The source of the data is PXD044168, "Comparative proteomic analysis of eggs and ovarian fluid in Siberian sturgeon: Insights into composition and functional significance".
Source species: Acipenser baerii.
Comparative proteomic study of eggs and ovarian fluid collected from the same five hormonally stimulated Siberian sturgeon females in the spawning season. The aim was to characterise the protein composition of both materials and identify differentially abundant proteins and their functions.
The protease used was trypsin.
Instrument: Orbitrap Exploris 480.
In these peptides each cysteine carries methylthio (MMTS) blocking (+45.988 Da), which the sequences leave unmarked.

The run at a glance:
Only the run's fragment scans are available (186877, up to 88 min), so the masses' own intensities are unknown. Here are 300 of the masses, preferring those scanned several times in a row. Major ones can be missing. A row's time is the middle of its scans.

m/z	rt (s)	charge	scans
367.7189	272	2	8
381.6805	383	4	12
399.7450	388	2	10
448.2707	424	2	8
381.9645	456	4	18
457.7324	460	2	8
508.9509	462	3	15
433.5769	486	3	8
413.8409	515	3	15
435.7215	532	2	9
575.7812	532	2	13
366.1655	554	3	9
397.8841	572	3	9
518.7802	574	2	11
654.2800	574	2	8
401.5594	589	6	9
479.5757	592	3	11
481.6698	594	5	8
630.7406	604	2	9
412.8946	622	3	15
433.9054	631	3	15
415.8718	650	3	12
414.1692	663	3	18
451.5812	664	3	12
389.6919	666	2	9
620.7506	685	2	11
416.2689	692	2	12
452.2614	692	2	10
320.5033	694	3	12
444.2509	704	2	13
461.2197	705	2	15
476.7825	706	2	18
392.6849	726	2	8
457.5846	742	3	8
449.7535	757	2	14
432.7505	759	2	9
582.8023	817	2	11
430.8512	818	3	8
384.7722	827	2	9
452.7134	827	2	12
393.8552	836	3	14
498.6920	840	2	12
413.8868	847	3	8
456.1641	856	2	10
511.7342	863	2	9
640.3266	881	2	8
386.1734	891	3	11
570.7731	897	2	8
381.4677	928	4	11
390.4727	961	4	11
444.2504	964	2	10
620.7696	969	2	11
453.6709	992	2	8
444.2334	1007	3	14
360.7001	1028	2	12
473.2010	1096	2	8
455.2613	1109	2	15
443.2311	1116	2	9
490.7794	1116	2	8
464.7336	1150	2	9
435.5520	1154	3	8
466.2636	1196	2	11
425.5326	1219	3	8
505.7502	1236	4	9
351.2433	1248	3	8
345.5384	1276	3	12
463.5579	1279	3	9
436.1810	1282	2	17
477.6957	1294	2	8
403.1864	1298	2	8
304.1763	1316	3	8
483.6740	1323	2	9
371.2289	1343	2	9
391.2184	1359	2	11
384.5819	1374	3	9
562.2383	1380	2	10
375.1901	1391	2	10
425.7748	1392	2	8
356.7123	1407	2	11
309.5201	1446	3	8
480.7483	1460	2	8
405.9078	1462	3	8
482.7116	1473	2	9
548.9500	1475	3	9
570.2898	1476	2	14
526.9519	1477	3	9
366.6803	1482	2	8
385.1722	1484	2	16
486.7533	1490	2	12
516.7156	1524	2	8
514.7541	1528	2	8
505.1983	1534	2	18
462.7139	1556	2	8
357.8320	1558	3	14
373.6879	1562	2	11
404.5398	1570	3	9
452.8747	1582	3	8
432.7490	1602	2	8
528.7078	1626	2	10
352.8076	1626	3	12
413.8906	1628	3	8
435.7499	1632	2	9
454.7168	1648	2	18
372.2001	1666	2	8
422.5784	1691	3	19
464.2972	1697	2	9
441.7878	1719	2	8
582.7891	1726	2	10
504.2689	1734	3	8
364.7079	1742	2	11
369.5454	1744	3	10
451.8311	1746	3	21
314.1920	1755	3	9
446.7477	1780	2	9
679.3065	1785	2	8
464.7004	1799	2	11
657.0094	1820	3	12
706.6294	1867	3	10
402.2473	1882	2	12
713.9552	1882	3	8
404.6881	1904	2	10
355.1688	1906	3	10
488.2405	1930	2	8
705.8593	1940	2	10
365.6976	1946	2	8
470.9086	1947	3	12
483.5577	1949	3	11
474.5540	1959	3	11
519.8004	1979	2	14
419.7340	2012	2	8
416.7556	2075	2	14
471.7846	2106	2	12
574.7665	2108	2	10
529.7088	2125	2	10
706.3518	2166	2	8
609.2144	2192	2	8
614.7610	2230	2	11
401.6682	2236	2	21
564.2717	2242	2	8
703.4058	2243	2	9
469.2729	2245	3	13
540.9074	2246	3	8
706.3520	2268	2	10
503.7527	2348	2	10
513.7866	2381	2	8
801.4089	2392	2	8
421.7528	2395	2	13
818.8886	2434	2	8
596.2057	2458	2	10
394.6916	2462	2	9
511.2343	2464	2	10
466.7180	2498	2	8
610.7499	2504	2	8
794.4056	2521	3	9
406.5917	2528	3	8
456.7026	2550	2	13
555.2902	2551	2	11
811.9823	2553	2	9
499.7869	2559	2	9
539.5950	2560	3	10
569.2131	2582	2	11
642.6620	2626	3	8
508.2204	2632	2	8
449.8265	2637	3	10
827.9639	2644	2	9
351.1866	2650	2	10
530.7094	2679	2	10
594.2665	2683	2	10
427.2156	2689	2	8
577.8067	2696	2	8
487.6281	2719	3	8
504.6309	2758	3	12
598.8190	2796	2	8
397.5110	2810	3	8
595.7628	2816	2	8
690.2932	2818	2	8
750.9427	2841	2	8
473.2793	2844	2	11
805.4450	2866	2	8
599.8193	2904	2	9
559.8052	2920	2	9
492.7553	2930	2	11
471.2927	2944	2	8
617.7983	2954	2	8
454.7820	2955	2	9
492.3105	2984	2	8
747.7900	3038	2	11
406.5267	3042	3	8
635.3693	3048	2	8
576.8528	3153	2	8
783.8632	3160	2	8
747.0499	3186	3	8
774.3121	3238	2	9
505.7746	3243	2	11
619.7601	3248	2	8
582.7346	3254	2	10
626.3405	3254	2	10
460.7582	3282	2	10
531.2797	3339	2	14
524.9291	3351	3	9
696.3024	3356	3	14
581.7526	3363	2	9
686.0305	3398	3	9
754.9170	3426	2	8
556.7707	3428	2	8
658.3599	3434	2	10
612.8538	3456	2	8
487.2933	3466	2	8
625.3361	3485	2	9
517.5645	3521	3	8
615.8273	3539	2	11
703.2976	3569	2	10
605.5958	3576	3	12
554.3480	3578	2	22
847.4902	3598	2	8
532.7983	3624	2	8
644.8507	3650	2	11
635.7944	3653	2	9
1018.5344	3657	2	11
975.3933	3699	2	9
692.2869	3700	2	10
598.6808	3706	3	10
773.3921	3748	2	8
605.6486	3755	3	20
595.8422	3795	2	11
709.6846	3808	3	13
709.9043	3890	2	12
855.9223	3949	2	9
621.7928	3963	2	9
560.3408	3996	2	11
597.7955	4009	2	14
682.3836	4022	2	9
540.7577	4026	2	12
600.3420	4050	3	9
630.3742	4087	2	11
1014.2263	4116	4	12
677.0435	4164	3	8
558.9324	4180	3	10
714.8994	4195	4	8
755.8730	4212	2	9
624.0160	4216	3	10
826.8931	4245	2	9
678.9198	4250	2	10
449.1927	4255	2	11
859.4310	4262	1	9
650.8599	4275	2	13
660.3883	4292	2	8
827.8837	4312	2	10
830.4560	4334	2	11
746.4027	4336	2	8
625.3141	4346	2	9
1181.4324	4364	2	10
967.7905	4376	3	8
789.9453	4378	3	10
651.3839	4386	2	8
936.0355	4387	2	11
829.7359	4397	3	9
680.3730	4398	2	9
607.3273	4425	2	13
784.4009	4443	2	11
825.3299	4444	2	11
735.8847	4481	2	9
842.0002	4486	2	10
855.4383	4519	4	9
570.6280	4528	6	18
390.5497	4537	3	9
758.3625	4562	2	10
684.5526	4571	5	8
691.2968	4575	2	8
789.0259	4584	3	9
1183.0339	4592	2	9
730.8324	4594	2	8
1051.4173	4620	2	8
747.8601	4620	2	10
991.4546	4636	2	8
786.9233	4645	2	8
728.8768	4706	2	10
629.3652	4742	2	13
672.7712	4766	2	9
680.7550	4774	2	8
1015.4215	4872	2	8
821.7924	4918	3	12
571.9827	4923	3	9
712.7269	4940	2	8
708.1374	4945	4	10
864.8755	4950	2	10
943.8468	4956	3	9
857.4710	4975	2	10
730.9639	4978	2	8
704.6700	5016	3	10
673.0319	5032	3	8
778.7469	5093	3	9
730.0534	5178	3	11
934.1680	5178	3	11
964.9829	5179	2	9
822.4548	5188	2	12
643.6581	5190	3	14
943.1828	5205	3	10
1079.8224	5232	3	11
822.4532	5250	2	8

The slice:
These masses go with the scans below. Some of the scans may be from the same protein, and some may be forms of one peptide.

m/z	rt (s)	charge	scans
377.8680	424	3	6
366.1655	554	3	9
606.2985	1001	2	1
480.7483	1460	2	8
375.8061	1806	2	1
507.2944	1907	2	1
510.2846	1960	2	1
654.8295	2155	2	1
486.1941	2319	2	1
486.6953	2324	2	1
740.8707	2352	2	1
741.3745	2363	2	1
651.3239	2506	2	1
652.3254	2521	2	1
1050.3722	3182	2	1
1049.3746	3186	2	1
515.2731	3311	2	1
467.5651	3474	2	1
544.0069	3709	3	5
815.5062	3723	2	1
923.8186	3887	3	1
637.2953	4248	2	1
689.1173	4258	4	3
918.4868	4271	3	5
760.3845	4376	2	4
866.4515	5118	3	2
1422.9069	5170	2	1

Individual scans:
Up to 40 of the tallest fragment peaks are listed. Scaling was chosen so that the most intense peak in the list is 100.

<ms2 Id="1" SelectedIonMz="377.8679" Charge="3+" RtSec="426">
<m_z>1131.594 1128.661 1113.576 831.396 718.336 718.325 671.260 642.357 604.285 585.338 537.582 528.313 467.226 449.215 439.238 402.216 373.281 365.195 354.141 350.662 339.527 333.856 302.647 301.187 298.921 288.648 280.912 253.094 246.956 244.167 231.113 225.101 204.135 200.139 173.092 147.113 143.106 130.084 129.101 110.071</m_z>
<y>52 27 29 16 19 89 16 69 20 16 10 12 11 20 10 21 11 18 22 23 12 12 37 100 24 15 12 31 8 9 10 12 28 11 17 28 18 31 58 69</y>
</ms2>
Rank 1: DHTIHNIPGK (very strong)
Protein: Serum albumin 2 (EOD39_11471, A0A662YVA5, Acipenser ruthenus)
What each peak is:
110.07: H immonium
129.10: y1-H2O
147.11: y1
204.14: y2
225.10: a2
253.09: b2
301.19: y3
302.65: b5 2+
339.53: y9 3+
350.66: b6-H2O 2+
354.14: b3
365.20: internal IHN
449.22: b4-H2O
467.23: b4
528.31: y5
604.29: b5
718.33: b6
1131.59: precursor

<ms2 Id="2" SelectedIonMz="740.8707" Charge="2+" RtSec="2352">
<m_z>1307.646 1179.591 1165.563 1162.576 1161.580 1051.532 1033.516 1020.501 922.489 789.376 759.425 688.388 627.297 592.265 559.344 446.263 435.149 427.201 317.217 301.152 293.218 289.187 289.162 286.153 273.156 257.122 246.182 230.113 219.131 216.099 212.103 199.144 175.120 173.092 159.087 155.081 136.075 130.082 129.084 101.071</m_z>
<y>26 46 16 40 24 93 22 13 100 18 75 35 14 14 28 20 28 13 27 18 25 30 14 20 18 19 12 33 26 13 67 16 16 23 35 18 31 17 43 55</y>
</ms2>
Rank 1: ATGAQEYAELEAVK as its M+1 isotope (very strong)
Protein: 2',3'-cyclic-nucleotide 3'-phosphodiesterase (CNP, A0AAD8CW45, Acipenser oxyrinchus)
What each peak is:
101.07: Q immonium
136.08: Y immonium
155.08: b2-H2O
173.09: b2
212.10: b3-H2O
230.11: b3
246.18: y2
273.16: a4
301.15: b4
317.22: y3
446.26: y4
559.34: y5
688.39: y6
759.43: y7
922.49: y8
1033.52: y9-H2O
1051.53: y9
1161.58: y10-H2O
1162.58: y10-H2O 13C
1179.59: y10
1307.65: y12

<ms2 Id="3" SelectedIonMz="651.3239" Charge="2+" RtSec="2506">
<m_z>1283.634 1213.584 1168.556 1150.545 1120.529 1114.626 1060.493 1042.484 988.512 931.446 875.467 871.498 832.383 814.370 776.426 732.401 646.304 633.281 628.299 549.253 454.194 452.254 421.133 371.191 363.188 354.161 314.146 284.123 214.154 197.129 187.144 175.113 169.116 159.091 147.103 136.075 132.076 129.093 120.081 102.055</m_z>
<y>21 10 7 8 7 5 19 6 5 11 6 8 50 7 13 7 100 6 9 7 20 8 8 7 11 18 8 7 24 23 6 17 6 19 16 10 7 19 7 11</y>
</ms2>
Rank 1: QLEVWPADSEK (very strong)
Protein: 2',3'-cyclic-nucleotide 3'-phosphodiesterase (CNP, A0AAD8CW45, Acipenser oxyrinchus)
What each peak is:
102.06: E immonium
159.09: W immonium
214.15: a2
284.12: internal PAD
354.16: b3-NH3
363.19: y3
371.19: b3
452.25: b4-H2O
549.25: y5
628.30: y6-H2O
646.30: y6
814.37: y7-H2O
832.38: y7
931.45: y8
1042.48: y9-H2O
1060.49: y9

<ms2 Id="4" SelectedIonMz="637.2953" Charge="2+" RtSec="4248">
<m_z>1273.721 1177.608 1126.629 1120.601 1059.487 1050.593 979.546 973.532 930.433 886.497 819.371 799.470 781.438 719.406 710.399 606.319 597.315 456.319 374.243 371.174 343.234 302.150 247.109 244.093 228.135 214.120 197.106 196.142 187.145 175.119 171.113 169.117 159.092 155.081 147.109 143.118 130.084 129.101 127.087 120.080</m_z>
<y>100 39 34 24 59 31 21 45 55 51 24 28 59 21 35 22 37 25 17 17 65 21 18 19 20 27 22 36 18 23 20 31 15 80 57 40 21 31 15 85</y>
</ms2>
Rank 1: VNECALQFFR as its M+1 isotope (very strong)
Protein: NADH dehydrogenase [ubiquinone] 1 alpha subcomplex subunit 8 (Ndufa8, A0AAD8FNK2, Acipenser oxyrinchus)
What each peak is:
120.08: F immonium
175.12: y1
214.12: b2
597.32: y4
710.40: y5
781.44: y6
930.43: y7

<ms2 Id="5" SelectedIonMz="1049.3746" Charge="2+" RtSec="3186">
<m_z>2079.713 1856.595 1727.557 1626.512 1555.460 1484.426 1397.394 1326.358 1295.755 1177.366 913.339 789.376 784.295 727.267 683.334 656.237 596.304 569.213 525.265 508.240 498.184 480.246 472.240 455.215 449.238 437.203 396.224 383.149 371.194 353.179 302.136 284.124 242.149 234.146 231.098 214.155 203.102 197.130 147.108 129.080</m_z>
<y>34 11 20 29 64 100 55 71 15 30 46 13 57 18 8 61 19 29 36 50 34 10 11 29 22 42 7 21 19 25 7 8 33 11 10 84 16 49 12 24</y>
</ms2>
Rank 1: QIETAASACCDEGASADCSK (very strong)
Protein: Serum albumin 2 (EOD39_11471, A0A662YVA5, Acipenser ruthenus)
What each peak is:
203.10: internal ET-CO
214.16: a2
231.10: internal ET
234.15: y2
242.15: b2
284.12: internal ETA-H2O
302.14: internal ETA
353.18: b3-H2O
371.19: b3
455.22: b4-NH3
472.24: b4
525.27: b5-H2O
569.21: y5
596.30: b6-H2O
656.24: y6
683.33: b7-H2O
727.27: y7
784.30: y8
913.34: y9
1177.37: y11
1326.36: y12
1397.39: y13
1484.43: y14
1555.46: y15
1626.51: y16
1727.56: y17
1856.60: y18

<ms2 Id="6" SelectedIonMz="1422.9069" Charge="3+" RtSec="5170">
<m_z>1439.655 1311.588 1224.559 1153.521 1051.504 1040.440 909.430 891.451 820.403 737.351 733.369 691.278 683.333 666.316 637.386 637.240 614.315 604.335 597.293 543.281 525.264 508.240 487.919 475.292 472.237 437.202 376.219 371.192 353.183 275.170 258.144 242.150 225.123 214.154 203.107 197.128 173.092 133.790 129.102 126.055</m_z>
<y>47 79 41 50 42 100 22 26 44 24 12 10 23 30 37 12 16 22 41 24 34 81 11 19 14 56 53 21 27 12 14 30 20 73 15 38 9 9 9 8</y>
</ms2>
Rank 1: QIETAASACCDEGASADCSKEELDLFQSAICASEEVTQK as its M+2 isotope (strong)
Protein: Serum albumin 2 (EOD39_11471, A0A662YVA5, Acipenser ruthenus)
What each peak is:
129.10: y1-H2O
173.09: internal TA
214.15: a2
225.12: b2-NH3
242.15: b2
258.14: y2-NH3
275.17: y2
353.18: b3-H2O
371.19: b3
376.22: y3
472.24: b4
475.29: y4
525.26: b5-H2O
543.28: b5
597.29: b6-NH3
604.34: y5
614.32: b6
683.33: b7-H2O
733.37: y6
820.40: y7
891.45: y8
1040.44: y9
1153.52: y10
1224.56: y11
1311.59: y12
1439.66: y13

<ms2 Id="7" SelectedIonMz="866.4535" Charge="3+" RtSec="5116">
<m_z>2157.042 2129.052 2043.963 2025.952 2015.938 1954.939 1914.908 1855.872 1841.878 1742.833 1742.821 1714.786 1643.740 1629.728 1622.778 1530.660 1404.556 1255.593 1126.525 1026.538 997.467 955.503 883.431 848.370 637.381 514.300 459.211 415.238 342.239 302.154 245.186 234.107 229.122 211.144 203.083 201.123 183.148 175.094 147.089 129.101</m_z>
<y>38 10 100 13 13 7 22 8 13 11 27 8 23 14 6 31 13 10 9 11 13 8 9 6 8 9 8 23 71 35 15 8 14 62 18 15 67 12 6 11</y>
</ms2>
Rank 1: AMVLVGFSQNLHHSTYEELVPLI (strong)
Protein: a variant or close relative of Serum albumin 2 (EOD39_11471, A0A662YVA5, Acipenser ruthenus)
What each peak is:
183.15: internal PL-CO
203.08: b2
211.14: internal PL
245.19: y2
302.15: b3
342.24: y3
415.24: b4
1914.91: b17
2025.95: b18-H2O
2043.96: b18
2129.05: a19
2157.04: b19

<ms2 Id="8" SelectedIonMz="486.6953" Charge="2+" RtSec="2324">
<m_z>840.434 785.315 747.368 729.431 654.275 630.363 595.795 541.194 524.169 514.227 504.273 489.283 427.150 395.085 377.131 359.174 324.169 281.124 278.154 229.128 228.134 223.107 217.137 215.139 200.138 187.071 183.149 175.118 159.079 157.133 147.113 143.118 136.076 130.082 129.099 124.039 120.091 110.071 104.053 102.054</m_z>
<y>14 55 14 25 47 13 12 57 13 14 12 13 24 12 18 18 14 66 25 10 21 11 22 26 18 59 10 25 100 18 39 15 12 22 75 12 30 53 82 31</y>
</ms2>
Rank 1: GEMINCMK as its M+1 isotope (very strong)
Protein: a variant or close relative of Serum albumin 2 (EOD39_11471, A0A662YVA5, Acipenser ruthenus)
What each peak is:
102.05: E immonium
104.05: M immonium
147.11: y1
159.08: a2
187.07: b2
200.14: internal IN-CO
228.13: internal IN
278.15: y2
359.17: internal MIN
377.13: internal INC
395.09: internal NCM
427.15: y3
524.17: y4-NH3
541.19: y4
654.28: y5
785.32: y6

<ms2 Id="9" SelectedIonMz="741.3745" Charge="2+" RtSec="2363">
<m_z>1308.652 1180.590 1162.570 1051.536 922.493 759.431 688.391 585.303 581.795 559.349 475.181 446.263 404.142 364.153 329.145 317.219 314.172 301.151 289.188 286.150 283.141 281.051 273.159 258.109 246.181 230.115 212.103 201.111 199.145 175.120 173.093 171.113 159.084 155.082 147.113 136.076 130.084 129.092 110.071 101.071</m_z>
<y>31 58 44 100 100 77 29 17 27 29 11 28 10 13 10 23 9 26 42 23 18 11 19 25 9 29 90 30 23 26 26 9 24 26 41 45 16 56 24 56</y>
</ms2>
Rank 1: ATGAQEYAELEAVK as its M+2 isotope (very strong)
Protein: 2',3'-cyclic-nucleotide 3'-phosphodiesterase (CNP, A0AAD8CW45, Acipenser oxyrinchus)
What each peak is:
101.07: Q immonium
136.08: Y immonium
147.11: y1
155.08: b2-H2O
171.11: internal AV
173.09: b2
212.10: b3-H2O
230.12: b3
246.18: y2
258.11: internal QE
273.16: a4
283.14: b4-H2O
301.15: b4
314.17: internal AEL
317.22: y3
329.15: internal AQE
364.15: internal EYA
446.26: y4
559.35: y5
688.39: y6
759.43: y7
922.49: y8
1051.54: y9
1162.57: y10-NH3

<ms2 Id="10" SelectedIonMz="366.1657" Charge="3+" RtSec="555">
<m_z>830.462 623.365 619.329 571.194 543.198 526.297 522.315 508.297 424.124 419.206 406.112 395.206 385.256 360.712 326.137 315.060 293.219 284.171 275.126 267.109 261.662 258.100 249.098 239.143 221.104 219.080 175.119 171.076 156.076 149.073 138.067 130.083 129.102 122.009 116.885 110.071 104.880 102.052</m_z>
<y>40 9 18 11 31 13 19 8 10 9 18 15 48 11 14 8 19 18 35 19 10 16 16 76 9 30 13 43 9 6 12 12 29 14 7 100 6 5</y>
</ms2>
Rank 1: HHCFLEHK (very strong)
Protein: Serum albumin 2 (EOD39_11471, A0A662YVA5, Acipenser ruthenus)
What each peak is:
110.07: H immonium
129.10: y1-H2O
138.07: b2 2+
275.13: b2
284.17: y2
395.21: y3-H2O
406.11: b3-H2O
424.12: b3
508.30: y4-H2O
526.30: y4
543.20: a4
571.19: b4

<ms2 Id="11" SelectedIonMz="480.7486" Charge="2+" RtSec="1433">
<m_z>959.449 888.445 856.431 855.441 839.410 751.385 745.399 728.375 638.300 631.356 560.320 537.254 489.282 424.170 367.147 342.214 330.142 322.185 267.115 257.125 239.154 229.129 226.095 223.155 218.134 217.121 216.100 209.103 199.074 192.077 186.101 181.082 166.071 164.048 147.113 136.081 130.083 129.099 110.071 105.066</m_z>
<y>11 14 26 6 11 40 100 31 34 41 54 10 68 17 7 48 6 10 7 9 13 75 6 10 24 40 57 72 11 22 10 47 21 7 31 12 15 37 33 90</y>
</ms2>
Rank 1: AHITLGCAK as its M+1 isotope (strong)
Protein: 2',3'-cyclic-nucleotide 3'-phosphodiesterase (CNP, A0AAD8CW45, Acipenser oxyrinchus)
What each peak is:
110.07: H immonium
147.11: y1
209.10: b2
322.19: b3
367.15: y3
424.17: y4
537.25: y5
638.30: y6
751.39: y7
888.45: y8

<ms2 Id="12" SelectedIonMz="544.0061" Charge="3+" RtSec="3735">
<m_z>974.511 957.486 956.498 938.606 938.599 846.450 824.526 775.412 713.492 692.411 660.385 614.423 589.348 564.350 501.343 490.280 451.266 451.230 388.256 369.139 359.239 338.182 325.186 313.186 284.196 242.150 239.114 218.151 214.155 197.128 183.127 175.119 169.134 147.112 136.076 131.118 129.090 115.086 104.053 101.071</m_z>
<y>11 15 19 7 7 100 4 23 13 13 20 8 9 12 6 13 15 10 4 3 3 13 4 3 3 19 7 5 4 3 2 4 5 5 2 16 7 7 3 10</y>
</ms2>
Rank 1: THVLLQPQVILGIAK (very strong)
Protein: a variant or close relative of Serum albumin 2 (EOD39_11471, A0A662YVA5, Acipenser ruthenus)
What each peak is:
101.07: Q immonium
147.11: y1
218.15: y2
239.11: b2
284.20: internal ILG
325.19: internal PQV
338.18: b3
388.26: y4
451.27: b4
501.34: y5
564.35: b5
614.42: y6
692.41: b6
713.49: y7
824.53: y8-NH3
938.61: y9
Likely co-fragmented peptide: IQADAVMALR (2+), giving y1 175.12, b2 242.15, b3 313.19, y3 359.24, y4 490.28, y5 589.35, y6 660.39, y7 775.41, y8 846.45, y9 974.51

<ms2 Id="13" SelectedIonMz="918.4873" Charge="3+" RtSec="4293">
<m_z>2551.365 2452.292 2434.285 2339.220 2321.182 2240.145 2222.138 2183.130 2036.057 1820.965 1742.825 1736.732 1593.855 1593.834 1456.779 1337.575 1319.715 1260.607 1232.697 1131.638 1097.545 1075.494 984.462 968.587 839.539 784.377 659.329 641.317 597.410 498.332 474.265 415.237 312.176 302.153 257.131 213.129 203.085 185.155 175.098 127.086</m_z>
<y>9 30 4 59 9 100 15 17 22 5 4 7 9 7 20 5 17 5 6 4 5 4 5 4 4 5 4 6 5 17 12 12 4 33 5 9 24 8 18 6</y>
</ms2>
Against scan 7, the neutral mass is about 156.10 Da heavier. Shared peaks include that scan's b2, b3 and b4. Shifted by that mass: scan 7's y3 to 498.33 (y4 here).
Rank 1: AMVLVGFSQNLHHSTYEELVPLIR (very strong)
Protein: a variant or close relative of Serum albumin 2 (EOD39_11471, A0A662YVA5, Acipenser ruthenus)
What each peak is:
203.09: b2
302.15: b3
415.24: b4
498.33: y4
597.41: y5
839.54: y7
968.59: y8
1131.64: y9
1232.70: y10
1319.72: y11
1456.78: y12
1593.83: y13
1820.97: y15
2036.06: y17
2183.13: y18
2222.14: y19-H2O
2240.15: y19
2321.18: y20-H2O
2339.22: y20
2434.29: y21-H2O
2452.29: y21
2551.37: y22

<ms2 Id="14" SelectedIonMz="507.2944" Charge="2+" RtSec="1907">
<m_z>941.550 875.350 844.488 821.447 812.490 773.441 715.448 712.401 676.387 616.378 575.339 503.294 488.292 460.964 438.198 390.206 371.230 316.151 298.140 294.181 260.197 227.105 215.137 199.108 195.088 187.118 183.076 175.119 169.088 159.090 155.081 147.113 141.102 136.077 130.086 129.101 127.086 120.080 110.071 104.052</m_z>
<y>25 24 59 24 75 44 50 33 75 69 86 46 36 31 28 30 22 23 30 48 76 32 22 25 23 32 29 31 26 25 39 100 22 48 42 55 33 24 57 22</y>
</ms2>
Rank 1: APEVLLGSAR as its M+1 isotope (very strong)
Protein: Cyclin-dependent kinase 1 (EOD39_9532, A0A444U0K2, Acipenser ruthenus)
What each peak is:
141.10: a2
175.12: y1
298.14: b3
371.23: internal LLGS
390.21: y4
503.29: y5
616.38: y6
715.45: y7
844.49: y8
941.55: y9

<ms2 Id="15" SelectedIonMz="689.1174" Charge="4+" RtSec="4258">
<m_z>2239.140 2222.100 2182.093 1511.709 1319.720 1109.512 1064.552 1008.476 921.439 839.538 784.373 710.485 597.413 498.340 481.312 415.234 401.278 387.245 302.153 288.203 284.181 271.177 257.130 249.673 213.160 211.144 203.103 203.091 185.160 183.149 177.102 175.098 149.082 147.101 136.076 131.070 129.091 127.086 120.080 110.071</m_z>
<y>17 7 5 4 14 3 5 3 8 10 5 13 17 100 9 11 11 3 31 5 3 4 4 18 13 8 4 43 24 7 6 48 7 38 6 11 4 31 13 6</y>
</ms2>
The same neutral mass as scan 13, in a different charge state. Recurring here: that scan's b3, b4, y4, y5, y7 and y11.
Rank 1: AMVLVGFSQNLHHSTYEELVPLIR (strong)
Protein: a variant or close relative of Serum albumin 2 (EOD39_11471, A0A662YVA5, Acipenser ruthenus)
What each peak is:
110.07: H immonium
120.08: F immonium
136.08: Y immonium
183.15: internal PL-CO
211.14: internal PL
213.16: internal VL
249.67: y4 2+
271.18: y2-NH3
288.20: y2
302.15: b3
387.25: a4
415.23: b4
481.31: y4-NH3
498.34: y4
597.41: y5
710.49: y6
839.54: y7
1319.72: y11

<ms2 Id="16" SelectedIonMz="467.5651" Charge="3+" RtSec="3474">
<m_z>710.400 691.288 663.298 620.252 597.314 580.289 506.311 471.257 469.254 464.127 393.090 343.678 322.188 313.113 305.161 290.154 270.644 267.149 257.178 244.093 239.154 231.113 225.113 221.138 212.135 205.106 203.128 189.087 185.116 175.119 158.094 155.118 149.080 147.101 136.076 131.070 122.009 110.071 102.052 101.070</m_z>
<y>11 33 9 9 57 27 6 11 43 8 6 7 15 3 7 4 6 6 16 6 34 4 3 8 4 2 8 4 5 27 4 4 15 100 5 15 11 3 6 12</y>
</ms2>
Rank 1: KVNECALQFFR (very strong)
Protein: NADH dehydrogenase [ubiquinone] 1 alpha subcomplex subunit 8 (Ndufa8, A0AAD8FNK2, Acipenser oxyrinchus)
What each peak is:
101.07: Q immonium
158.09: y1-NH3
175.12: y1
244.09: internal NE
305.16: y2-NH3
322.19: y2
393.09: internal NEC
464.13: internal NECA
469.25: y3
471.26: b4
580.29: y4-NH3
597.31: y4
620.25: b5
663.30: a6
691.29: b6
710.40: y5

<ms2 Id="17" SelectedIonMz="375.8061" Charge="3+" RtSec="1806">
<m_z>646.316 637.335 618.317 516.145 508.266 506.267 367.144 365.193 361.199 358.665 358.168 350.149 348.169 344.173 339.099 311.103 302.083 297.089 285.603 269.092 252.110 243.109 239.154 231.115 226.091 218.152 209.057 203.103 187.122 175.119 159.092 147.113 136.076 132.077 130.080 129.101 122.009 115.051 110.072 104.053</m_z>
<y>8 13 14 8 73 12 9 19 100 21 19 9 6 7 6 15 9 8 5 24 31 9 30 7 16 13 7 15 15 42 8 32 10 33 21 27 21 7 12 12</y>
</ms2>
Rank 1: NHLEDCCAK as its M+1 isotope (very strong)
Protein: Serum albumin 2 (EOD39_11471, A0A662YVA5, Acipenser ruthenus)
What each peak is:
110.07: H immonium
129.10: y1-H2O
147.11: y1
218.15: y2
252.11: b2
348.17: b3-NH3
365.19: b3
367.14: y3
516.15: y4

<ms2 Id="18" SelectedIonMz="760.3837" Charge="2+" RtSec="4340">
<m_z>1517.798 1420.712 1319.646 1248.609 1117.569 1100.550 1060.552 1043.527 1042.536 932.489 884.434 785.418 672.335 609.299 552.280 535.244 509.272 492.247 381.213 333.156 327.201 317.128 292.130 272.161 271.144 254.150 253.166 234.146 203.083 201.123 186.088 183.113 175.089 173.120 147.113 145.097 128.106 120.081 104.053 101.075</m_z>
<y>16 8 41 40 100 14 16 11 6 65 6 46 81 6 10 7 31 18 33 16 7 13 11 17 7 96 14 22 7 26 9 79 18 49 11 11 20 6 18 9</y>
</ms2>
Rank 1: VTAMGQFIYQFSK (very strong)
Protein: Serum albumin 2 (EOD39_11471, A0A662YVA5, Acipenser ruthenus)
What each peak is:
104.05: M immonium
120.08: F immonium
147.11: y1
175.09: internal AM-CO
183.11: b2-H2O
186.09: internal GQ
201.12: b2
203.08: internal AM
234.15: y2
254.15: b3-H2O
272.16: b3
292.13: internal YQ
317.13: internal MGQ
333.16: internal GQF
381.21: y3
492.25: y4-NH3
509.27: y4
552.28: internal QFIY
672.34: y5
785.42: y6
932.49: y7
1042.54: y8-H2O
1043.53: y8-NH3
1060.55: y8
1100.55: y9-NH3
1117.57: y9
1248.61: y10
1319.65: y11

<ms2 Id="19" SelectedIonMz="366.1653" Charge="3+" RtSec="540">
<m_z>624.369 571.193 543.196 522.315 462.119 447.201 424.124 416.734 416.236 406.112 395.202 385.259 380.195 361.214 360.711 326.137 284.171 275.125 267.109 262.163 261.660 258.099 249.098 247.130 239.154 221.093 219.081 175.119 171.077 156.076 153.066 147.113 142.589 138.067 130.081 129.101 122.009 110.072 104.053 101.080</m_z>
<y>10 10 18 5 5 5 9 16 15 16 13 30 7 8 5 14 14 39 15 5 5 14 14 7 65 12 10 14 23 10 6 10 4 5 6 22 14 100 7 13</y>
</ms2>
The same precursor as scan 10 and at about the same time. Shared peaks include that scan's b2, b2 2+, b3, b4 and y2.
Rank 1: HHCFLEHK (strong)
Protein: Serum albumin 2 (EOD39_11471, A0A662YVA5, Acipenser ruthenus)
What each peak is:
110.07: H immonium
129.10: y1-H2O
138.07: b2 2+
142.59: y2 2+
147.11: y1
247.13: a2
275.13: b2
284.17: y2
380.20: internal LEH
395.20: y3-H2O
406.11: b3-H2O
424.12: b3
543.20: a4
571.19: b4

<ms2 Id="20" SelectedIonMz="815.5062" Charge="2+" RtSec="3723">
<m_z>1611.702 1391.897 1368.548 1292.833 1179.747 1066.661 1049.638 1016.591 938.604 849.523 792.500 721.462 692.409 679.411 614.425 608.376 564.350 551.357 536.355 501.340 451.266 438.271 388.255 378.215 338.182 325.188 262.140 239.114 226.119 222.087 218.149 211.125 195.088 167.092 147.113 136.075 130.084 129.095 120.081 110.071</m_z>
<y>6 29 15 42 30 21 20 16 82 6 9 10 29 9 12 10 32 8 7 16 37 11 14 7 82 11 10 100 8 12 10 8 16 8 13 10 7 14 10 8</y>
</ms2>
Same neutral mass as scan 12, in a different charge state and at about the same time. The peaks in common include scan 12's b5, b6, y1, y2, y4, y5, y6 and y9.
Rank 1: THVLLQPQVILGIAK (very strong)
Protein: a variant or close relative of Serum albumin 2 (EOD39_11471, A0A662YVA5, Acipenser ruthenus)
What each peak is:
110.07: H immonium
130.08: y1-NH3
147.11: y1
218.15: y2
226.12: internal QP
239.11: b2
325.19: internal PQV
338.18: b3
388.26: y4
438.27: internal PQVI
451.27: b4
501.34: y5
536.36: a5
551.36: internal PQVIL
564.35: b5
608.38: internal PQVILG
614.43: y6
692.41: b6
938.60: y9
1016.59: b9
1049.64: y10-NH3
1066.66: y10
1179.75: y11
1292.83: y12
1391.90: y13

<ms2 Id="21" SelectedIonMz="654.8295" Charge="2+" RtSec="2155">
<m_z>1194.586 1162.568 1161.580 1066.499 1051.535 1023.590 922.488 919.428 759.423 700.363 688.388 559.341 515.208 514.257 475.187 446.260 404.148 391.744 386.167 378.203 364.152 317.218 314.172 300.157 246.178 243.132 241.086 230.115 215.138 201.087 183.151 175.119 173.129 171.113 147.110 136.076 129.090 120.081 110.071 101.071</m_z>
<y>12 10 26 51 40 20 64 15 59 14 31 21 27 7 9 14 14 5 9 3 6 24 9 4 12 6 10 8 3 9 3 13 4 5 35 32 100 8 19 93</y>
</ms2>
Rank 1: GAQEYAELEAVK as its M+1 isotope (very strong)
Protein: 2',3'-cyclic-nucleotide 3'-phosphodiesterase (CNP, A0AAD8CW45, Acipenser oxyrinchus)
What each peak is:
101.07: a2
136.08: Y immonium
171.11: internal AV
201.09: internal AE
215.14: internal EL-CO
243.13: internal EL
246.18: y2
300.16: internal EAV
314.17: internal AEL
317.22: y3
364.15: internal EYA
386.17: b4
446.26: y4
559.34: y5
688.39: y6
759.42: y7
922.49: y8
1051.54: y9
1161.58: y10-H2O
1162.57: y10-NH3

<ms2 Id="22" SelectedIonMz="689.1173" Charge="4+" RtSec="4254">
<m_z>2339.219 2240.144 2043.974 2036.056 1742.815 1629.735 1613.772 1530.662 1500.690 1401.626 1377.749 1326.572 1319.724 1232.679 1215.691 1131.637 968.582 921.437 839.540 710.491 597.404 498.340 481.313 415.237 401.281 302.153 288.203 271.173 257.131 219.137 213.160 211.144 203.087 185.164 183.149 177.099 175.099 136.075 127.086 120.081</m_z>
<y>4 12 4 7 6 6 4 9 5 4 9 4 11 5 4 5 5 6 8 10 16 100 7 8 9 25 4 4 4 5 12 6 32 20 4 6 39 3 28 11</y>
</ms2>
Same neutral mass as scan 13, at another charge. Shared peaks include scan 13's y7, y8, y9, y10, y11, y17, y19 and y20.
Rank 1: AMVLVGFSQNLHHSTYEELVPLIR (very strong)
Protein: a variant or close relative of Serum albumin 2 (EOD39_11471, A0A662YVA5, Acipenser ruthenus)
What each peak is:
120.08: F immonium
136.08: Y immonium
183.15: internal PL-CO
185.16: internal VL-CO
203.09: b2
211.14: internal PL
213.16: internal VL
271.17: y2-NH3
288.20: y2
302.15: b3
401.28: y3
415.24: b4
481.31: y4-NH3
498.34: y4
597.40: y5
710.49: y6
839.54: y7
968.58: y8
1131.64: y9
1232.68: y10
1319.72: y11
2036.06: y17
2043.97: b18
2240.14: y19
2339.22: y20

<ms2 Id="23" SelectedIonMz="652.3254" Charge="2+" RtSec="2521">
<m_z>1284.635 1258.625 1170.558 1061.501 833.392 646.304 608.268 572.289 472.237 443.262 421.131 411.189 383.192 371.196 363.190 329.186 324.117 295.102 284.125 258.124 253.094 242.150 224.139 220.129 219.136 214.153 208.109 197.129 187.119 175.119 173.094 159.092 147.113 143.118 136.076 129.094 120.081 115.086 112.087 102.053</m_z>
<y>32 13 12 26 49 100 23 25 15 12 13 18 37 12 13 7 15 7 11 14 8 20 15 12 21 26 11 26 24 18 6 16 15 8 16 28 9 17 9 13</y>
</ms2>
Rank 1: QLEVWPADSEK as its M+2 isotope (very strong)
Protein: 2',3'-cyclic-nucleotide 3'-phosphodiesterase (CNP, A0AAD8CW45, Acipenser oxyrinchus)
What each peak is:
147.11: y1
159.09: W immonium
214.15: a2
224.14: b2-H2O
242.15: b2
284.13: internal PAD
363.19: y3
371.20: b3
646.30: y6

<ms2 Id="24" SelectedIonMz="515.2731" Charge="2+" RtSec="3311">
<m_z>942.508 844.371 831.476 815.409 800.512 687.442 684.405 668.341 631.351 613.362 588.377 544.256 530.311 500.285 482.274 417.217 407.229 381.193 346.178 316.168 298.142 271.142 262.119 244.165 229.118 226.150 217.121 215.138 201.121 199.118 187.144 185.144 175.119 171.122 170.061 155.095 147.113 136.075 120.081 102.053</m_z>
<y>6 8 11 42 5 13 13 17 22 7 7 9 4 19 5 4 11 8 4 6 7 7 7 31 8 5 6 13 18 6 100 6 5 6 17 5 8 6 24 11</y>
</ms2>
Rank 1: TIFGGFYPK (strong)
Protein: 2',3'-cyclic-nucleotide 3'-phosphodiesterase (CNP, A0AAD8CW45, Acipenser oxyrinchus)
What each peak is:
120.08: F immonium
136.08: Y immonium
147.11: y1
187.14: a2
215.14: b2
244.17: y2
262.12: internal FGG
407.23: y3
668.34: y6
815.41: y7

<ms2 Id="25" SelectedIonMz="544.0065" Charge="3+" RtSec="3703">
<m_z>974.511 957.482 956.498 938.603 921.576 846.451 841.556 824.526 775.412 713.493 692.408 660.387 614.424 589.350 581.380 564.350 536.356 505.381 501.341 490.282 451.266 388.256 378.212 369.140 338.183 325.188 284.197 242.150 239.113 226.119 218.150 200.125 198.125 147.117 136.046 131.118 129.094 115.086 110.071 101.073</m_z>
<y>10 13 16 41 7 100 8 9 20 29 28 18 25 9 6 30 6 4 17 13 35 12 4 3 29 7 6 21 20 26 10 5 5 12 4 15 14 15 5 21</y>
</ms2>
Same neutral mass as scan 20, at another charge and at about the same time. Recurring here: that scan's b4, b5, b6, y2, y4, y5, y6 and y9.
Rank 1: THVLLQPQVILGIAK (very strong)
Protein: a variant or close relative of Serum albumin 2 (EOD39_11471, A0A662YVA5, Acipenser ruthenus)
What each peak is:
110.07: H immonium
198.13: internal QP-CO
218.15: y2
226.12: internal QP
239.11: b2
284.20: internal ILG
325.19: internal PQV
338.18: b3
388.26: y4
451.27: b4
501.34: y5
536.36: a5
564.35: b5
614.42: y6
692.41: b6
713.49: y7
824.53: y8-NH3
841.56: y8
921.58: y9-NH3
938.60: y9
Likely co-fragmented peptide: IQADAVMALR (2+), giving b2 242.15, y4 490.28, y5 589.35, y6 660.39, y7 775.41, y8 846.45, y9 974.51

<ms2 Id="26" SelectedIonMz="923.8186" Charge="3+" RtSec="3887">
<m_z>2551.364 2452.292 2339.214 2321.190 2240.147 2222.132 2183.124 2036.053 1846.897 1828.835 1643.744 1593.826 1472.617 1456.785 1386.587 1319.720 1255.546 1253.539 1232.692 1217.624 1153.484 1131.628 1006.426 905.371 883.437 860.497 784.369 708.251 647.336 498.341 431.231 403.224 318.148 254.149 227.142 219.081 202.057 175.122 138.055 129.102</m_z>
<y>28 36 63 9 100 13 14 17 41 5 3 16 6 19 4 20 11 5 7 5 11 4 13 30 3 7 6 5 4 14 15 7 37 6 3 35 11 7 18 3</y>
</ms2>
Relative to scan 15, the neutral mass is about 15.99 Da heavier. Recurring here: that scan's y4 and y11. Moved by the same mass: that scan's b3 to 318.15, b4 to 431.23.
Rank 1: AM[Oxidation]VLVGFSQNLHHSTYEELVPLIR (very strong)
Protein: a variant or close relative of Serum albumin 2 (EOD39_11471, A0A662YVA5, Acipenser ruthenus)
What each peak is:
175.12: y1
219.08: b2
254.15: b3-CH4SO
318.15: b3
431.23: b4
498.34: y4
1131.63: y9
1232.69: y10
1319.72: y11
1456.79: y12
1593.83: y13
2036.05: y17
2183.12: y18
2222.13: y19-H2O
2240.15: y19
2321.19: y20-H2O
2339.21: y20
2452.29: y21
2551.36: y22

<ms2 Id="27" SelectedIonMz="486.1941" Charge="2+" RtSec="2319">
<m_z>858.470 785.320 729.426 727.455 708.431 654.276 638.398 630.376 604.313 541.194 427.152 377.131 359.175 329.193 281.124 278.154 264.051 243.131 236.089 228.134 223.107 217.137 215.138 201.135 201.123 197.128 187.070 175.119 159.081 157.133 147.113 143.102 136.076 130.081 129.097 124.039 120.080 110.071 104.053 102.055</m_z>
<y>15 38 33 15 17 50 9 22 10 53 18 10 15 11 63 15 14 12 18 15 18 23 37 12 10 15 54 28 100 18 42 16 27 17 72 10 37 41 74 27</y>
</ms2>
Rank 1: GEMINCMK (very strong)
Protein: a variant or close relative of Serum albumin 2 (EOD39_11471, A0A662YVA5, Acipenser ruthenus)
What each peak is:
102.06: E immonium
104.05: M immonium
147.11: y1
187.07: b2
278.15: y2
359.18: internal MIN
377.13: internal INC
427.15: y3
541.19: y4
654.28: y5
785.32: y6

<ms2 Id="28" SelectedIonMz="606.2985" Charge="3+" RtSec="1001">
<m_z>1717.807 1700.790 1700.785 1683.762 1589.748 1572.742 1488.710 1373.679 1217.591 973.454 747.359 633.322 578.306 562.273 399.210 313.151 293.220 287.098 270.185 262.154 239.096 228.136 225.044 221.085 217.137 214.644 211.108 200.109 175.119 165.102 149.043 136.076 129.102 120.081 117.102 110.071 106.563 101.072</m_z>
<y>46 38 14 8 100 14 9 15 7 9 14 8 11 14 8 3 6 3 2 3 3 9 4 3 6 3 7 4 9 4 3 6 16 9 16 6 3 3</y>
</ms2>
Rank 1: VQTDRPFPENAYHSR (very strong)
Protein: NADH dehydrogenase [ubiquinone] 1 alpha subcomplex subunit 8 (Ndufa8, A0AAD8FNK2, Acipenser oxyrinchus)
What each peak is:
101.07: Q immonium
110.07: H immonium
120.08: F immonium
136.08: Y immonium
175.12: y1
200.11: y3 2+
211.11: b2-NH3
228.14: b2
262.15: y2
399.21: y3
562.27: y4
633.32: y5
747.36: y6
973.45: y8
1217.59: y10
1373.68: y11
1488.71: y12
1572.74: y13-NH3
1589.75: y13
1700.79: y14-NH3
1717.81: y14

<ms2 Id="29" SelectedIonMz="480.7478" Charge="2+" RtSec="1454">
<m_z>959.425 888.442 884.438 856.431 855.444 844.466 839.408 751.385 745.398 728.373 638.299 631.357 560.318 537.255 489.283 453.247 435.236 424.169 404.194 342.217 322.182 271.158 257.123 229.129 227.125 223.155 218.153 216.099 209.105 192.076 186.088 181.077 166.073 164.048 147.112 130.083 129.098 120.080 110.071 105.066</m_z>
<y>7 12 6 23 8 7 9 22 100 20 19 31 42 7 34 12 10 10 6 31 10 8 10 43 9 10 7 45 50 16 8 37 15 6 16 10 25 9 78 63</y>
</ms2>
Rank 1: AHITLGCAK as its M+1 isotope (very strong)
Protein: 2',3'-cyclic-nucleotide 3'-phosphodiesterase (CNP, A0AAD8CW45, Acipenser oxyrinchus)
What each peak is:
110.07: H immonium
147.11: y1
209.11: b2
218.15: y2
322.18: b3
424.17: y4
537.26: y5
638.30: y6
751.39: y7
888.44: y8

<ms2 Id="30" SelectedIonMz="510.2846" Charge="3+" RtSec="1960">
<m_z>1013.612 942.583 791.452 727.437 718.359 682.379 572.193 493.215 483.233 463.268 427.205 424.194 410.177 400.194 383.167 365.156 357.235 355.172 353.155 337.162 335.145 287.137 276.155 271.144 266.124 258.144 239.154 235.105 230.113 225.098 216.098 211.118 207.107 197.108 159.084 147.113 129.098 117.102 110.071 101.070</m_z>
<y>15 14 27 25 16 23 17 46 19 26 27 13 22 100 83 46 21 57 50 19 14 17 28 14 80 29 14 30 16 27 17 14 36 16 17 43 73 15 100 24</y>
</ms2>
Rank 1: unassigned

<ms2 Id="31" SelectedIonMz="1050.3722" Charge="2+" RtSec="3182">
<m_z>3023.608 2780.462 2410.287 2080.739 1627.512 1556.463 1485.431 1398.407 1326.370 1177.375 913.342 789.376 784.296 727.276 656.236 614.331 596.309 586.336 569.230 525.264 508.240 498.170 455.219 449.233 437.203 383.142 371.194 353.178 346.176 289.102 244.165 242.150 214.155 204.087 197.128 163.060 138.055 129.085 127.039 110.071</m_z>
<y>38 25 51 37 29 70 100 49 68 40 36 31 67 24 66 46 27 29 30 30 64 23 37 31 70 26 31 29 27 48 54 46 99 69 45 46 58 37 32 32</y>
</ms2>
Rank 1: QIETAASACCDEGASADCSK as its M+2 isotope (very strong)
Protein: Serum albumin 2 (EOD39_11471, A0A662YVA5, Acipenser ruthenus)
What each peak is:
214.16: a2
242.15: b2
353.18: b3-H2O
371.19: b3
383.14: y3
455.22: b4-NH3
498.17: y4
525.26: b5-H2O
596.31: b6-H2O
656.24: y6
727.28: y7
784.30: y8
913.34: y9
1177.38: y11
1326.37: y12

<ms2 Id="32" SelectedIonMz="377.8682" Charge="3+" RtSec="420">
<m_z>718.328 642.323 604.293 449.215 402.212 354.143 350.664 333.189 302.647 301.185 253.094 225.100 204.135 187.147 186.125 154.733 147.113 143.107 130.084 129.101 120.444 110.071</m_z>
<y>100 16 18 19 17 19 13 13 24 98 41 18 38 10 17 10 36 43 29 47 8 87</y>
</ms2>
The same precursor as scan 1 and at about the same time. The peaks in common include scan 1's b2, b3, b5, b5 2+, b6, y1, y2 and y3.
Rank 1: DHTIHNIPGK (very strong)
Protein: Serum albumin 2 (EOD39_11471, A0A662YVA5, Acipenser ruthenus)
What each peak is:
110.07: H immonium
130.08: y1-NH3
147.11: y1
186.13: y2-H2O
204.14: y2
225.10: a2
253.09: b2
301.19: y3
302.65: b5 2+
333.19: y6 2+
350.66: b6-H2O 2+
354.14: b3
449.22: b4-H2O
604.29: b5
718.33: b6

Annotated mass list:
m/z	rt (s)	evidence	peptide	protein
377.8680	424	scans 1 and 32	DHTIHNIPGK	Serum albumin 2 (A0A662YVA5)
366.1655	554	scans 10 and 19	HHCFLEHK	Serum albumin 2 (A0A662YVA5)
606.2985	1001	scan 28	VQTDRPFPENAYHSR	Ndufa8
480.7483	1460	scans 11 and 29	AHITLGCAK as its M+1 isotope	CNP
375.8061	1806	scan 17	NHLEDCCAK as its M+1 isotope	Serum albumin 2 (A0A662YVA5)
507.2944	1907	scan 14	APEVLLGSAR as its M+1 isotope	Cyclin-dependent kinase 1 (A0A444U0K2)
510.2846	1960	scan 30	unknown	-
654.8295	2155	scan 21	GAQEYAELEAVK as its M+1 isotope	CNP
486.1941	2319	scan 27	GEMINCMK	a variant or close relative of Serum albumin 2 (A0A662YVA5)
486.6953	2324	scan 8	GEMINCMK as its M+1 isotope	a variant or close relative of Serum albumin 2 (A0A662YVA5)
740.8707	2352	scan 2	ATGAQEYAELEAVK as its M+1 isotope	CNP
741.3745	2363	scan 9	ATGAQEYAELEAVK as its M+2 isotope	CNP
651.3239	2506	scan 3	QLEVWPADSEK	CNP
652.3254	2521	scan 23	QLEVWPADSEK as its M+2 isotope	CNP
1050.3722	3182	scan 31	QIETAASACCDEGASADCSK as its M+2 isotope	Serum albumin 2 (A0A662YVA5)
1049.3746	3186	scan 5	QIETAASACCDEGASADCSK	Serum albumin 2 (A0A662YVA5)
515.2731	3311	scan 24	TIFGGFYPK	CNP
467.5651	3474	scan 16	KVNECALQFFR	Ndufa8
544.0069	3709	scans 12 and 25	THVLLQPQVILGIAK	a variant or close relative of Serum albumin 2 (A0A662YVA5)
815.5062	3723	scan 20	THVLLQPQVILGIAK	a variant or close relative of Serum albumin 2 (A0A662YVA5)
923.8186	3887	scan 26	AM[Oxidation]VLVGFSQNLHHSTYEELVPLIR	a variant or close relative of Serum albumin 2 (A0A662YVA5)
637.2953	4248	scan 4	VNECALQFFR as its M+1 isotope	Ndufa8
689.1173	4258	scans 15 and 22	AMVLVGFSQNLHHSTYEELVPLIR	a variant or close relative of Serum albumin 2 (A0A662YVA5)
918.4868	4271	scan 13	AMVLVGFSQNLHHSTYEELVPLIR	a variant or close relative of Serum albumin 2 (A0A662YVA5)
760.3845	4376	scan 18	VTAMGQFIYQFSK	Serum albumin 2 (A0A662YVA5)
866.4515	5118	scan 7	AMVLVGFSQNLHHSTYEELVPLI	a variant or close relative of Serum albumin 2 (A0A662YVA5)
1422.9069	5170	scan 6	QIETAASACCDEGASADCSKEELDLFQSAICASEEVTQK as its M+2 isotope	Serum albumin 2 (A0A662YVA5)

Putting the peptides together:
- Scans 1, 5, 6, 7, 8, 10, 12, 13, 15, 17, 18, 19, 20, 22, 25, 26, 27, 31 and 32: 10 peptides of Serum albumin 2 (EOD39_11471, A0A662YVA5, Acipenser ruthenus) or of its close relatives.
- Scans 2, 3, 9, 11, 21, 23, 24 and 29: 5 peptides of 2',3'-cyclic-nucleotide 3'-phosphodiesterase (CNP, A0AAD8CW45, Acipenser oxyrinchus). These scans cover residues 239-252, 283-293, 307-315 and 370-378 of its 517 residues.
- Scans 4, 16 and 28: 3 peptides of NADH dehydrogenase [ubiquinone] 1 alpha subcomplex subunit 8 (Ndufa8, A0AAD8FNK2, Acipenser oxyrinchus). These scans cover residues 62-72 and 131-145 of its 172 residues.